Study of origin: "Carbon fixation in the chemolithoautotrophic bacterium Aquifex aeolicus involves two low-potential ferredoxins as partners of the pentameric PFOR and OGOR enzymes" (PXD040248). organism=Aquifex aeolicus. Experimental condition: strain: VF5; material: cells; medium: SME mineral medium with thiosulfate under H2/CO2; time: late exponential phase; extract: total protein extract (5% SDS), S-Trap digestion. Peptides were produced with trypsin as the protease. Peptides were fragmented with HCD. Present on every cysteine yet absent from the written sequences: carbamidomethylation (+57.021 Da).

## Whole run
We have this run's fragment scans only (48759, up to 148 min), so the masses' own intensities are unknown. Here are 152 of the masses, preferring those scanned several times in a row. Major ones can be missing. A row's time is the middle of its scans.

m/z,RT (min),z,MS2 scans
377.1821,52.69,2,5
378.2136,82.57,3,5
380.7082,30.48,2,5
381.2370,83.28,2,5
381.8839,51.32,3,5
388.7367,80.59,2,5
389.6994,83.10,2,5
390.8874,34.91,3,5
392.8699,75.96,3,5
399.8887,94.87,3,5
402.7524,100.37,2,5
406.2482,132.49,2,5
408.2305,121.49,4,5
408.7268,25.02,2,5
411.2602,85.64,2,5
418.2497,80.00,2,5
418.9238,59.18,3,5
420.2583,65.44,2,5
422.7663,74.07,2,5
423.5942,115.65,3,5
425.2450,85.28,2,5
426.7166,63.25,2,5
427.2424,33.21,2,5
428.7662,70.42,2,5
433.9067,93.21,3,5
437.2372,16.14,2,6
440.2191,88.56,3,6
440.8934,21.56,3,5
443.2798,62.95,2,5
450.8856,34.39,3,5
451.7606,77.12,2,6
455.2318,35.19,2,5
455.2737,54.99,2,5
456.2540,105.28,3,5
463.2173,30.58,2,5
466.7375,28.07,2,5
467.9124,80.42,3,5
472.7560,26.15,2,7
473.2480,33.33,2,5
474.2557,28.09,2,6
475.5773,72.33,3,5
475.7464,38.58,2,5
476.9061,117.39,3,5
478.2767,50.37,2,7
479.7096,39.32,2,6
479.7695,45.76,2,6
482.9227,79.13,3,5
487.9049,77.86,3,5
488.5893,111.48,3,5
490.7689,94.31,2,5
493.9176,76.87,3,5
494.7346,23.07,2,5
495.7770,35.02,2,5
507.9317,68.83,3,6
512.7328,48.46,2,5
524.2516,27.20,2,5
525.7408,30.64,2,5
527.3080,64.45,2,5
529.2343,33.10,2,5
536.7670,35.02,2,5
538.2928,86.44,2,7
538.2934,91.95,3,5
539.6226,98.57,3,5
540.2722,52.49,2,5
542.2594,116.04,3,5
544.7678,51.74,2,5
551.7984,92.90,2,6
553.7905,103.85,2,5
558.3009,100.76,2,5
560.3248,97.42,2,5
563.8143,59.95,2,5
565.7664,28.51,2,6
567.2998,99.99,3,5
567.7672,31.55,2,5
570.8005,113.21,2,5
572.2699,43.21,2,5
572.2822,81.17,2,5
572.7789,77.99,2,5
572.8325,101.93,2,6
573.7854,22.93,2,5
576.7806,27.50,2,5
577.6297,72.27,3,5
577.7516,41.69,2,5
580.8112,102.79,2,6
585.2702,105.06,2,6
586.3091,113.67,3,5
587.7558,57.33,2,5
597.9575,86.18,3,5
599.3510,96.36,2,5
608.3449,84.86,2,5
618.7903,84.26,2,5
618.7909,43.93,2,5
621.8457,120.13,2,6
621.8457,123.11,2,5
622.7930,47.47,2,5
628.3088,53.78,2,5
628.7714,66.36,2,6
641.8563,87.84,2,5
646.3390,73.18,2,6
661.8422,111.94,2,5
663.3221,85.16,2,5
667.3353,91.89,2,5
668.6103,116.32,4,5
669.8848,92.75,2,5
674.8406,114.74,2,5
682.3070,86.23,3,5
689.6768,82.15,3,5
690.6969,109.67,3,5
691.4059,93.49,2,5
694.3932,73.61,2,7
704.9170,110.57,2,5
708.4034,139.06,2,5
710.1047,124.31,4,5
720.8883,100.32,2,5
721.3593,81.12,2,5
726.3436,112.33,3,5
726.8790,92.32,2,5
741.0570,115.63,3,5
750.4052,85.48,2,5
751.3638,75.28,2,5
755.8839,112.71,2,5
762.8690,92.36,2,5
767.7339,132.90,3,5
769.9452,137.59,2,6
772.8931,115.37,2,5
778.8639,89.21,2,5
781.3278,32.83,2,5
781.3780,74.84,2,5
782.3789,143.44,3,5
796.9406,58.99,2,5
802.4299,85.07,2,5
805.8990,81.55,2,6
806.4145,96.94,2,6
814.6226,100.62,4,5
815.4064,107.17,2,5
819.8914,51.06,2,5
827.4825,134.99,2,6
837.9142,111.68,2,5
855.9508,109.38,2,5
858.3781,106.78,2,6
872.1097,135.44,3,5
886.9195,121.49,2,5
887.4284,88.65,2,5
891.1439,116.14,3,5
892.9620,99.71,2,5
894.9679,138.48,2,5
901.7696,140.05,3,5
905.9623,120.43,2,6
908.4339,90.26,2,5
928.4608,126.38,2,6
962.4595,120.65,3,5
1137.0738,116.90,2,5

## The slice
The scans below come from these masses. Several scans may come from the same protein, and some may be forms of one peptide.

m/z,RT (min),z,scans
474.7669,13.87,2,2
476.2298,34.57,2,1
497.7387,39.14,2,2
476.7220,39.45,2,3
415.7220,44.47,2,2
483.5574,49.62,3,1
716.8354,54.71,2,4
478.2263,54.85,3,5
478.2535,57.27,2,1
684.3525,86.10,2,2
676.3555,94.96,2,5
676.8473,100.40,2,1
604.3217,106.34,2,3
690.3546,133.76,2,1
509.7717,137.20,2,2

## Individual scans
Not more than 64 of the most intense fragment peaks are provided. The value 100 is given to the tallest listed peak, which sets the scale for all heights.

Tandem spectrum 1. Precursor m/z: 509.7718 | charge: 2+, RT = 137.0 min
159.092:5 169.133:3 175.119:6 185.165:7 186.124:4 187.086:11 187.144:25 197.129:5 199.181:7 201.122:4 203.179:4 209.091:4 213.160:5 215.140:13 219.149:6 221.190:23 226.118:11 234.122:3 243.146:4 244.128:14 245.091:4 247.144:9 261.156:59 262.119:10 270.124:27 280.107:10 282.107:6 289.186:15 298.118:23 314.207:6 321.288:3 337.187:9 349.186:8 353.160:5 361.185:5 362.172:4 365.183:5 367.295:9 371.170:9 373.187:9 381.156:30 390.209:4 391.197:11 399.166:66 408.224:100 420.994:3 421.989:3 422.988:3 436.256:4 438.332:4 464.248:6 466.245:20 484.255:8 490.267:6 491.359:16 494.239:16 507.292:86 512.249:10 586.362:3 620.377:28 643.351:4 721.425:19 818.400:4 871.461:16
Likeliest peptide: [Gln->pyro-Glu]-QWTLVFNK
Certainty: secure, 99%
Could also be: none found
From: ATP synthase gamma chain (atpG, O67829)
Interpreted peaks:
- immonium W, 159.092
- LV-CO internal, 185.165
- TL-CO internal, 187.144
- TL-H2O internal, 197.129
- LV internal, 213.160
- TL internal, 215.140
- VF-CO internal, 219.149
- FN-CO internal, 234.122
- y2-H2O, 243.146
- y2-NH3, 244.128
- VF internal, 247.144
- y2, 261.156
- FN internal, 262.119
- a2, 270.124
- b2-H2O, 280.107
- b2, 298.118
- TLV internal, 314.207
- VFN internal, 361.185
- a3, 371.170
- b3-H2O, 381.156
- y3-NH3, 391.197
- b3, 399.166
- y3, 408.224
- a4, 484.255
- y4-NH3, 490.267
- b4-H2O, 494.239
- y4, 507.292
- b4, 512.249
- y5, 620.377
- y6, 721.425

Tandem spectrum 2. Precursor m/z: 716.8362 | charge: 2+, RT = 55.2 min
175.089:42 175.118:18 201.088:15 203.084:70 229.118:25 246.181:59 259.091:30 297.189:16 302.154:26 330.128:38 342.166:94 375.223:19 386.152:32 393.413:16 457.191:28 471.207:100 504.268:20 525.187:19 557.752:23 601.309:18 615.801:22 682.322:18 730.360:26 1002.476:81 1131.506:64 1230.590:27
Likeliest peptide: AMVESNAAEHFAR
Certainty: probable, 90%
Could also be: none found
From: ATP synthase gamma chain (atpG, O67829)
Interpreted peaks:
- a2, 175.089
- y1, 175.118
- AE internal, 201.088
- b2, 203.084
- VE internal, 229.118
- b3, 302.154
- y10-NH3^2, 557.752
- y11^2, 615.801
- y6, 730.360
- y9, 1002.476
- y10, 1131.506
- y11, 1230.590

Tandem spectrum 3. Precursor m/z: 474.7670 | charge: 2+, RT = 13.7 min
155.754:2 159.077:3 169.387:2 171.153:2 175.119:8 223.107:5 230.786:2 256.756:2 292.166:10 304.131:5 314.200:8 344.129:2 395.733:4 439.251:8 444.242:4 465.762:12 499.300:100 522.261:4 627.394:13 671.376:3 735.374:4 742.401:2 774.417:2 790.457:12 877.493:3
Likeliest peptide: ASYKPQVR
Certainty: secure, 99%
Could also be: none found
From: ATP synthase gamma chain (atpG, O67829)
Interpreted peaks:
- b2, 159.077
- y1, 175.119
- YK internal, 292.166
- b3-H2O, 304.131
- y5^2, 314.200
- y6^2, 395.733
- y7^2, 439.251
- prec-H2O^2, 465.762
- y4, 499.300
- y5, 627.394
- b7, 774.417
- y6, 790.457
- y7, 877.493

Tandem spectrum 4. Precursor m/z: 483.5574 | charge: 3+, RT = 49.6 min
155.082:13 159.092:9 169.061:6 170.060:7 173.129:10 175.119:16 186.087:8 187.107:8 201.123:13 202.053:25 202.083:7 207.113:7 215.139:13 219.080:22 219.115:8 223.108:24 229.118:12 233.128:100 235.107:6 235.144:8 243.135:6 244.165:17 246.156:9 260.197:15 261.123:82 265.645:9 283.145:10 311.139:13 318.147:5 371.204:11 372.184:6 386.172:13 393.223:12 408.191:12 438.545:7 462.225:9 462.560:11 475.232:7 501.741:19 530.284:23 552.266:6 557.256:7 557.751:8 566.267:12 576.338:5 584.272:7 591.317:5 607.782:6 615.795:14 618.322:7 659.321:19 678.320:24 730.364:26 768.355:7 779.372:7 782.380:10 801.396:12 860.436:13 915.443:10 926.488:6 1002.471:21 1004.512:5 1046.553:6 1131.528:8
Relative to scan 2, this peptide measures about 15.99 Da heavier. Recurring here: that scan's y1, y6, y9, y10 and y11^2. Moved by the same mass: scan 2's b2 to 219.080, b3 to 318.147.
Likeliest peptide: AM[Oxidation]VESNAAEHFAR
Certainty: secure, 99%
Could also be: none found
From: ATP synthase gamma chain (atpG, O67829)
Interpreted peaks:
- b2-CH4SO, 155.082
- y1, 175.119
- b2, 219.080
- y2, 246.156
- y4^2, 265.645
- b3, 318.147
- y3, 393.223
- prec-CH4SO^3, 462.225
- prec-CH4SO^3 isotope, 462.560
- y9^2, 501.741
- y4, 530.284
- y10-H2O^2, 557.256
- y10-NH3^2, 557.751
- y10^2, 566.267
- b6-CH4SO, 584.272
- y11^2, 615.795
- y5, 659.321
- y6, 730.364
- y7, 801.396
- y8, 915.443
- y9, 1002.471
- y10, 1131.528

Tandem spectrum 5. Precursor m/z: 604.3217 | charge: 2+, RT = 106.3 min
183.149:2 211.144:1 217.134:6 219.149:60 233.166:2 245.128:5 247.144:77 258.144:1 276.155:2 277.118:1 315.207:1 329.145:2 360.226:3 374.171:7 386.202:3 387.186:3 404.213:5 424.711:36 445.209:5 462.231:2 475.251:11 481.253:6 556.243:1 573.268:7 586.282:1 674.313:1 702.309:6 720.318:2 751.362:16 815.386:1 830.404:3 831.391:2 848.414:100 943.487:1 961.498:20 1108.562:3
Likeliest peptide: VFLPFEAQEK
Certainty: secure, 99%
Could also be: none found
From: ATP synthase gamma chain (atpG, O67829)
Interpreted peaks:
- LP-CO internal, 183.149
- LP internal, 211.144
- PF-CO internal, 217.134
- a2, 219.149
- PF internal, 245.128
- b2, 247.144
- y2-H2O, 258.144
- y2, 276.155
- FE internal, 277.118
- EAQ internal, 329.145
- b3, 360.226
- PFE internal, 374.171
- y3-H2O, 386.202
- y3-NH3, 387.186
- y3, 404.213
- y7^2, 424.711
- PFEA internal, 445.209
- y4, 475.251
- y8^2, 481.253
- PFEAQ internal, 573.268
- y5-H2O, 586.282
- PFEAQE internal, 702.309
- y6, 751.362
- y7-H2O, 830.404
- y7-NH3, 831.391
- y7, 848.414
- y8-H2O, 943.487
- y8, 961.498
- y9, 1108.562

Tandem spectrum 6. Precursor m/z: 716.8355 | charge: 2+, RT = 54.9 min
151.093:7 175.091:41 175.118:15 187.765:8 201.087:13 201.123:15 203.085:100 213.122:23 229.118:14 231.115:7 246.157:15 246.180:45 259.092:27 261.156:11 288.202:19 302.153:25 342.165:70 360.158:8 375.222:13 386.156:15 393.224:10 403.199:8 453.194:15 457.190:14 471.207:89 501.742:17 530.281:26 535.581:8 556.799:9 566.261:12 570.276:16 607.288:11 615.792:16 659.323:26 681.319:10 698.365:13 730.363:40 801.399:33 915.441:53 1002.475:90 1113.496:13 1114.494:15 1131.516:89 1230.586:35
Same precursor as scan 2 and at about the same time. Recurring here: scan 2's b2, b3, y1, y6, y9, y10, y11 and y11^2.
Likeliest peptide: AMVESNAAEHFAR
Certainty: secure, 99%
Could also be: none found
From: ATP synthase gamma chain (atpG, O67829)
Interpreted peaks:
- a2, 175.091
- y1, 175.118
- AE internal, 201.087
- VE-CO internal, 201.123
- b2, 203.085
- VE internal, 229.118
- MV internal, 231.115
- y2, 246.157
- b3, 302.153
- MVE internal, 360.158
- y3, 393.224
- y9^2, 501.742
- y4, 530.281
- y10^2, 566.261
- y11-NH3^2, 607.288
- y11^2, 615.792
- y5, 659.323
- y12^2, 681.319
- y6, 730.363
- y7, 801.399
- y8, 915.441
- y9, 1002.475
- y10-H2O, 1113.496
- y10-NH3, 1114.494
- y10, 1131.516
- y11, 1230.586

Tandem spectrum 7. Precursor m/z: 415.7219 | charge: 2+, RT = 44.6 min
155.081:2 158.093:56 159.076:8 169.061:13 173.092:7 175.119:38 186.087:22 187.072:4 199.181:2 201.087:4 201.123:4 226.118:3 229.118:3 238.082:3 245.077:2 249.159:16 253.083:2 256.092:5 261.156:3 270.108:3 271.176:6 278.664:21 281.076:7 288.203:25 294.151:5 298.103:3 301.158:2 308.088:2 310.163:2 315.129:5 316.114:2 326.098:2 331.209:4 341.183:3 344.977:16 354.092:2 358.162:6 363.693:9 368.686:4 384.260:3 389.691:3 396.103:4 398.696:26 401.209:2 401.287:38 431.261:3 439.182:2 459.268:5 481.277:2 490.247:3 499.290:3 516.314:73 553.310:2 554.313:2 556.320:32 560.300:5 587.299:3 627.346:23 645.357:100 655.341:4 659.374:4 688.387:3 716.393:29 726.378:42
Likeliest peptide: NAEDLIR
Certainty: secure, 99%
Could also be: none found
From: ATP synthase gamma chain (atpG, O67829)
Interpreted peaks:
- a2, 158.093
- b2-NH3, 169.061
- AE-CO internal, 173.092
- y1, 175.119
- b2, 186.087
- AE internal, 201.087
- DL-CO internal, 201.123
- DL internal, 229.118
- ED internal, 245.077
- y2-NH3, 271.176
- y2, 288.203
- b3-NH3, 298.103
- b3, 315.129
- AED internal, 316.114
- EDL internal, 358.162
- y3-NH3, 384.260
- y3, 401.287
- y4-NH3, 499.290
- y4, 516.314
- y5-H2O, 627.346
- y5, 645.357
- y6, 716.393

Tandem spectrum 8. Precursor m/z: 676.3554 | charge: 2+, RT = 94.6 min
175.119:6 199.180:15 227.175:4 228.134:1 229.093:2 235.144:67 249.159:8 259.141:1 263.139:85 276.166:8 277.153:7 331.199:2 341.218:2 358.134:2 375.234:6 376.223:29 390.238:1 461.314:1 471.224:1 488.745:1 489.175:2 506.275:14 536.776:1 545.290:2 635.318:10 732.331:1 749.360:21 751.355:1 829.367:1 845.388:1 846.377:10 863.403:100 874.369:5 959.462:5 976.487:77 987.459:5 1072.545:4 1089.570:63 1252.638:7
Likeliest peptide: VYLINNEMVTR
Certainty: secure, 99%
Could also be: none found
From: ATP synthase gamma chain (atpG, O67829)
Interpreted peaks:
- y1, 175.119
- LI-CO internal, 199.180
- LI internal, 227.175
- IN internal, 228.134
- NN internal, 229.093
- a2, 235.144
- YL-CO internal, 249.159
- y2-NH3, 259.141
- b2, 263.139
- y2, 276.166
- YL internal, 277.153
- LIN internal, 341.218
- NNE internal, 358.134
- y3, 375.234
- b3, 376.223
- YLI internal, 390.238
- y8^2, 488.745
- NNEM internal, 489.175
- y4, 506.275
- y9-NH3^2, 536.776
- y9^2, 545.290
- y5, 635.318
- y6-NH3, 732.331
- y6, 749.360
- y7-H2O, 845.388
- y7-NH3, 846.377
- y7, 863.403
- b8-H2O, 959.462
- y8, 976.487
- y9-NH3, 1072.545
- y9, 1089.570
- y10, 1252.638

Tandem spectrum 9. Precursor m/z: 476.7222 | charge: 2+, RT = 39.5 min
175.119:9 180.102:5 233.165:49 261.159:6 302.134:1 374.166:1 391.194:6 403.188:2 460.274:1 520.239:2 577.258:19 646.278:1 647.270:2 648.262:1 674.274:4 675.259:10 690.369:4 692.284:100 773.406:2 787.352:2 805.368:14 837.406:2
Likeliest peptide: FLN[Deamidated]GETDR
Certainty: secure, 99%
Could also be: none found
From: ATP synthase gamma chain (atpG, O67829)
Interpreted peaks:
- y1, 175.119
- a2, 233.165
- b2, 261.159
- y3-NH3, 374.166
- y3, 391.194
- y7^2, 403.188
- y4, 520.239
- y5, 577.258
- b6-NH3, 646.278
- y6-H2O, 674.274
- y6-NH3, 675.259
- y6, 692.284
- y7-H2O, 787.352
- y7, 805.368

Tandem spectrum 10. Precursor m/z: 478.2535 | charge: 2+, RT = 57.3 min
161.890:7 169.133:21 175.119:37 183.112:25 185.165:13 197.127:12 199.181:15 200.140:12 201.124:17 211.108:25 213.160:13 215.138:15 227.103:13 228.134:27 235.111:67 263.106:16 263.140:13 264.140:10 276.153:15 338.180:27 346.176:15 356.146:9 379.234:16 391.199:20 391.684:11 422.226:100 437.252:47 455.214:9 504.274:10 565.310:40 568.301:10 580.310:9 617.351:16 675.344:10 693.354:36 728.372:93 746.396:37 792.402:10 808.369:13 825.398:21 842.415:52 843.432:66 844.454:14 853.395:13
Likeliest peptide: LNYQVYR
Certainty: secure, 99%
Could also be: none found
From: ATP synthase gamma chain (atpG, O67829)
Interpreted peaks:
- y1, 175.119
- a2, 200.140
- b2-NH3, 211.108
- b2, 228.134
- y2, 338.180
- b3, 391.199
- y3, 437.252
- y4, 565.310
- y5, 728.372
- y6, 842.415

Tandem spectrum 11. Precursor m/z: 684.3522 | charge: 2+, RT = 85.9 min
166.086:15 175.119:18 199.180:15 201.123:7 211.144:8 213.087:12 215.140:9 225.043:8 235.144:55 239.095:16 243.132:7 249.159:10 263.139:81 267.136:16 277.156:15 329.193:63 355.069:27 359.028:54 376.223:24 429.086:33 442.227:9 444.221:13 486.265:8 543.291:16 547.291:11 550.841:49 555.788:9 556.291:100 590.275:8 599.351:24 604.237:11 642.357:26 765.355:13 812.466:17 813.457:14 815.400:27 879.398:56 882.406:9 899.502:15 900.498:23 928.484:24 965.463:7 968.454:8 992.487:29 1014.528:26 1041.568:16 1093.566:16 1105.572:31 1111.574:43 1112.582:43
Compared with scan 8, the neutral mass is about 15.99 Da heavier. Shared peaks include scan 8's b2, b3 and y1. Shifted by that mass: scan 8's y6 to 765.355, y7 to 879.398, y8 to 992.487, y9 to 1105.572.
Likeliest peptide: VYLINNEM[Oxidation]VTR
Certainty: secure, 99%
Could also be: none found
From: ATP synthase gamma chain (atpG, O67829)
Interpreted peaks:
- y1, 175.119
- a2, 235.144
- b2, 263.139
- b3, 376.223
- y6, 765.355
- y7-CH4SO, 815.400
- y7, 879.398
- y8-CH4SO, 928.484
- y8, 992.487
- y9-CH4SO, 1041.568
- y9, 1105.572
Probable co-eluting peptide: AAIPNSGIVVDGPR, 2+, precursor 683.38. Ions: y3 329.193, y4 444.221, y5 543.291, y6 642.357, y8 812.466

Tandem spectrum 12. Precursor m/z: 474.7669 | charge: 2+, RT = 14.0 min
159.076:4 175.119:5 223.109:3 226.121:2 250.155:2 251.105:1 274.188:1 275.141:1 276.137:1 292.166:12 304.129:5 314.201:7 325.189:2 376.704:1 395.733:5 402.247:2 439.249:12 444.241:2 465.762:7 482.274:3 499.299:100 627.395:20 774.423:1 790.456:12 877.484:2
Same precursor as scan 3 and at about the same time. The peaks in common include scan 3's y1, y4, y5, y5^2, y6, y6^2, y7 and y7^2.
Likeliest peptide: ASYKPQVR
Certainty: secure, 99%
Could also be: none found
From: ATP synthase gamma chain (atpG, O67829)
Interpreted peaks:
- b2, 159.076
- y1, 175.119
- SY-CO internal, 223.109
- PQ internal, 226.121
- y4^2, 250.155
- SY internal, 251.105
- y2, 274.188
- YK internal, 292.166
- b3-H2O, 304.129
- y5^2, 314.201
- PQV internal, 325.189
- y6^2, 395.733
- y3, 402.247
- y7^2, 439.249
- prec-H2O^2, 465.762
- y4-NH3, 482.274
- y4, 499.299
- y5, 627.395
- b7, 774.423
- y6, 790.456
- y7, 877.484

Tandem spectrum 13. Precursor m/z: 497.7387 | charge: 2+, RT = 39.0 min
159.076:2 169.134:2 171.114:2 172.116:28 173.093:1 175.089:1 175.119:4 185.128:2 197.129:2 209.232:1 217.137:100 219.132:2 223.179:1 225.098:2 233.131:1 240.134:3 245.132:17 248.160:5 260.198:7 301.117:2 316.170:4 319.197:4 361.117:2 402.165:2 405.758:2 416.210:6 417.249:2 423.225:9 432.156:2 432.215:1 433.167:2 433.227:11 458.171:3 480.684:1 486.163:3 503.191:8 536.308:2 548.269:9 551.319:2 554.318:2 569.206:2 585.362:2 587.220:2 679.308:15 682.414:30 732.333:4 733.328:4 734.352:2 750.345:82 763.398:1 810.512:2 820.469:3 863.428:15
Likeliest peptide: MIAMDNATK
Certainty: secure, 99%
Could also be: none found
From: ATP synthase gamma chain (atpG, O67829)
Interpreted peaks:
- AT internal, 173.093
- IA internal, 185.128
- a2, 217.137
- b2, 245.132
- y2, 248.160
- DNA internal, 301.117
- b3, 316.170
- y3, 319.197
- MDN internal, 361.117
- DNAT internal, 402.165
- y4-NH3, 416.210
- AMDN internal, 432.156
- y8^2, 432.215
- y5, 548.269
- y6, 679.308
- y7-H2O, 732.333
- y7, 750.345
- y8, 863.428

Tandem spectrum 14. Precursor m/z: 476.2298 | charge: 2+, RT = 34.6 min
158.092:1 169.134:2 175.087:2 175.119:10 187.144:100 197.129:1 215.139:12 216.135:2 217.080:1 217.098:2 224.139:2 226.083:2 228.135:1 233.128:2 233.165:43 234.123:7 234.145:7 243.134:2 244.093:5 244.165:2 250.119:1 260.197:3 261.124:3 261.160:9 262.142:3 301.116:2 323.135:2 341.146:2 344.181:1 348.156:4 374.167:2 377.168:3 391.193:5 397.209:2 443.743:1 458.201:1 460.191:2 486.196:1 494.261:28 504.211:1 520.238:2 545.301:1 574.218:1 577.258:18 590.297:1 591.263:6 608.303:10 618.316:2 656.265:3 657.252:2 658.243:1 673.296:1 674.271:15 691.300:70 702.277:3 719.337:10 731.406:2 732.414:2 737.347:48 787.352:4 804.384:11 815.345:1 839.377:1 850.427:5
Against scan 9, the neutral mass is about 0.98 Da lighter. Recurring here: scan 9's b2, y1, y3, y4 and y5. Moved by the same mass: scan 9's y6 to 691.300, y7 to 804.384.
Likeliest peptide: FLNGETDR
Certainty: secure, 99%
Could also be: none found
From: ATP synthase gamma chain (atpG, O67829)
Interpreted peaks:
- y1-NH3, 158.092
- y1, 175.119
- a2, 233.165
- b2, 261.160
- NGE internal, 301.116
- y3-NH3, 374.167
- y3, 391.193
- y4, 520.238
- y5, 577.258
- y6-H2O, 673.296
- y6-NH3, 674.271
- y6, 691.300
- y7-NH3, 787.352
- y7, 804.384
Probable co-eluting peptide: TIENPYSK, 2+, precursor 476.24. Ions: b2 215.139, y2 234.145, b3 344.181, y3 397.209, y4 494.261, y5 608.303, y6 737.347, y7 850.427

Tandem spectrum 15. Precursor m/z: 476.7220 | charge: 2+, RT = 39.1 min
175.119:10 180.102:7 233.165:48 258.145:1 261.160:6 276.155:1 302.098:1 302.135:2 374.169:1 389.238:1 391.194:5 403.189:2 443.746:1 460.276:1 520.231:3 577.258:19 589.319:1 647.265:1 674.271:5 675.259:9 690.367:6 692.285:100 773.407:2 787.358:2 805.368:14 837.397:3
The same precursor as scan 9 and at about the same time. Recurring here: that scan's b2, y1, y3, y4, y5, y6, y7 and y7^2.
Likeliest peptide: FLN[Deamidated]GETDR
Certainty: secure, 99%
Could also be: none found
From: ATP synthase gamma chain (atpG, O67829)
Interpreted peaks:
- y1, 175.119
- a2, 233.165
- b2, 261.160
- N[Deamidated]GE internal, 302.098
- y3-NH3, 374.169
- y3, 391.194
- y7^2, 403.189
- y4, 520.231
- y5, 577.258
- y6-H2O, 674.271
- y6-NH3, 675.259
- y6, 692.285
- y7-H2O, 787.358
- y7, 805.368

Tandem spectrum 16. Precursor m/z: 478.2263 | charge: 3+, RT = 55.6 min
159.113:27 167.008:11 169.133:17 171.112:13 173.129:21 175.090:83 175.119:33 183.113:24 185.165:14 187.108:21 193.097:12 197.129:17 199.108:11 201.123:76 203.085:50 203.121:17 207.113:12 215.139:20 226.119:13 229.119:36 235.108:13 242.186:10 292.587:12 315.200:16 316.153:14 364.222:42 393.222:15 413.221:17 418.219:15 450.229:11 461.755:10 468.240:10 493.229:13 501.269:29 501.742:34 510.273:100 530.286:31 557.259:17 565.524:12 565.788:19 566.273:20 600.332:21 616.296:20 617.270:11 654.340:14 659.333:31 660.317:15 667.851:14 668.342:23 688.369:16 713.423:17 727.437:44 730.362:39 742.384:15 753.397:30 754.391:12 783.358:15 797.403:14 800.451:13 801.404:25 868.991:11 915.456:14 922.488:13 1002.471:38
Same neutral mass as scan 6, in a different charge state. Shared peaks include scan 6's y4, y5, y6, y7, y8, y9, y9^2 and y10^2.
Likeliest peptide: AMVESNAAEHFAR
Certainty: secure, 99%
Could also be: none found
From: ATP synthase gamma chain (atpG, O67829)
Interpreted peaks:
- a2, 175.090
- y1, 175.119
- b2, 203.085
- VES internal, 316.153
- y3, 393.222
- y9-NH3^2, 493.229
- y9^2, 501.742
- y4, 530.286
- y10-H2O^2, 557.259
- y10^2, 566.273
- y5, 659.333
- y6, 730.362
- y7, 801.404
- y8, 915.456
- y9, 1002.471

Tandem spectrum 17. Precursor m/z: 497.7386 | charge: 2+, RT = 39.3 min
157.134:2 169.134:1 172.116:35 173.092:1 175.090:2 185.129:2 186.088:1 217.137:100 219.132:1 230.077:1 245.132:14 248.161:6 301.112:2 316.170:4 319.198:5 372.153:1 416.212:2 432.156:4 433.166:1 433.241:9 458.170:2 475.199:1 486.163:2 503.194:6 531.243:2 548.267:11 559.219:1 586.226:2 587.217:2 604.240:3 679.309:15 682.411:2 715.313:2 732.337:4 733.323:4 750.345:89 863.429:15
The same precursor as scan 13 and at about the same time. The peaks in common include that scan's b2, b3, y2, y3, y5, y6, y7 and y8.
Likeliest peptide: MIAMDNATK
Certainty: secure, 99%
Could also be: none found
From: ATP synthase gamma chain (atpG, O67829)
Interpreted peaks:
- IA-CO internal, 157.134
- AT internal, 173.092
- IA internal, 185.129
- NA internal, 186.088
- a2, 217.137
- DN internal, 230.077
- b2, 245.132
- y2, 248.161
- DNA internal, 301.112
- b3, 316.170
- y3, 319.198
- y4-NH3, 416.212
- AMDN internal, 432.156
- y4, 433.241
- y5-NH3, 531.243
- y5, 548.267
- y6, 679.309
- y7-H2O, 732.337
- y7-NH3, 733.323
- y7, 750.345
- y8, 863.429

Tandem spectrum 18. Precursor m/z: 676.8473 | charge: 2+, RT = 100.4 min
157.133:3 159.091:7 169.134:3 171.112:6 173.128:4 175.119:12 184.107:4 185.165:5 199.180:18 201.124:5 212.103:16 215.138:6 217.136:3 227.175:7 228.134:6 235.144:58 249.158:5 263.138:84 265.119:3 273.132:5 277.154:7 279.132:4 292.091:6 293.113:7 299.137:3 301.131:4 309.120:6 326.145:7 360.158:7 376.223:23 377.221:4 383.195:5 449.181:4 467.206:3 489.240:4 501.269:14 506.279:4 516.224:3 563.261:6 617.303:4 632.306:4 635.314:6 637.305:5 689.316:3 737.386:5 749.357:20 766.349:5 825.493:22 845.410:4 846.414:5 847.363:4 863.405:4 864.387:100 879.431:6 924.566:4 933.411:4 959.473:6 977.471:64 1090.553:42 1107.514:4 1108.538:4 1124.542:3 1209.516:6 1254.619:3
Relative to scan 8, the neutral mass is about 0.98 Da heavier. Recurring here: scan 8's b2, b3, y1, y4, y5 and y6. Moved by the same mass, divided by the ion's charge: that scan's y7 to 864.387, y8 to 977.471, y8^2 to 489.240, y9 to 1090.553.
Likeliest peptide: VYLIN[Deamidated]NEMVTR
Certainty: secure, 98%
Could also be: none found
From: ATP synthase gamma chain (atpG, O67829)
Interpreted peaks:
- VT-CO internal, 173.128
- y1, 175.119
- LI-CO internal, 199.180
- VT internal, 201.124
- LI internal, 227.175
- a2, 235.144
- YL-CO internal, 249.158
- b2, 263.138
- YL internal, 277.154
- EMV internal, 360.158
- b3, 376.223
- y8^2, 489.240
- y4, 506.279
- y5-H2O, 617.303
- y5, 635.314
- y6, 749.357
- y7-NH3, 847.363
- y7, 864.387
- y8, 977.471
- y9, 1090.553

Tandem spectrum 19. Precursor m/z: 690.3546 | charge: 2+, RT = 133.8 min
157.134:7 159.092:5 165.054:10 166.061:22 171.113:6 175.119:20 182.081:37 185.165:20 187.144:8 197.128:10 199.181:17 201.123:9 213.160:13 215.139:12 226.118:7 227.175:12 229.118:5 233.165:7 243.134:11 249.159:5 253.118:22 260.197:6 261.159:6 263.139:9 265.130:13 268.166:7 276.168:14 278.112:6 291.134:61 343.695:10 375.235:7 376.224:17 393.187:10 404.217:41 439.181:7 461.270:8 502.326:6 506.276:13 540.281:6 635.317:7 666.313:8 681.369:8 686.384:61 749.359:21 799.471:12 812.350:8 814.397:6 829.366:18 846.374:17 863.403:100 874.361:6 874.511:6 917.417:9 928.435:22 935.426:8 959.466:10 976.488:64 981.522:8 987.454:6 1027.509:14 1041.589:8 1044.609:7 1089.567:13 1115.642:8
Compared with scan 8, the neutral mass is about 28.00 Da heavier. The peaks in common include scan 8's y2, y3, y4, y5, y6, y7, y8 and y9. Moved by the same mass: scan 8's b2 to 291.134, b3 to 404.217.
Likeliest peptide: [Formyl]-VYLINNEMVTR
Certainty: probable, 85%
Could also be: none found
From: ATP synthase gamma chain (atpG, O67829)
Interpreted peaks:
- y1, 175.119
- LI-CO internal, 199.181
- VT internal, 201.123
- LI internal, 227.175
- a2, 263.139
- y2, 276.168
- b2, 291.134
- y3, 375.235
- a3, 376.224
- b3, 404.217
- y4, 506.276
- y5, 635.317
- y6, 749.359
- y7-NH3, 846.374
- y7, 863.403
- y8-NH3, 959.466
- y8, 976.488
- b8-H2O, 987.454
- y9, 1089.567

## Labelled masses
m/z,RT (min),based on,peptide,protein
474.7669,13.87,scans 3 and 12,ASYKPQVR,atpG
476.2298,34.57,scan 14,FLNGETDR,atpG
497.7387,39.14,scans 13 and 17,MIAMDNATK,atpG
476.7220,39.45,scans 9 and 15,FLN[Deamidated]GETDR,atpG
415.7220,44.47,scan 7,NAEDLIR,atpG
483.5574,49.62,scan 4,AM[Oxidation]VESNAAEHFAR,atpG
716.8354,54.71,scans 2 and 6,AMVESNAAEHFAR,atpG
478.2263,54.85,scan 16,AMVESNAAEHFAR,atpG
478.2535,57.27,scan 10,LNYQVYR,atpG
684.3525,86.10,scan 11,VYLINNEM[Oxidation]VTR,atpG
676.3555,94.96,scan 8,VYLINNEMVTR,atpG
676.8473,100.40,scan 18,VYLIN[Deamidated]NEMVTR,atpG
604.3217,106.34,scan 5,VFLPFEAQEK,atpG
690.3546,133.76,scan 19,[Formyl]-VYLINNEMVTR,atpG
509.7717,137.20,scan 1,[Gln->pyro-Glu]-QWTLVFNK,atpG

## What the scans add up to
- Scans 1, 2, 3, 4, 5, 6, 7, 8, 9, 10, 11, 12, 13, 14, 15, 16, 17, 18 and 19: 9 peptides of ATP synthase gamma chain (atpG, O67829). These scans cover residues 163-199 and 225-268 of its 291 residues.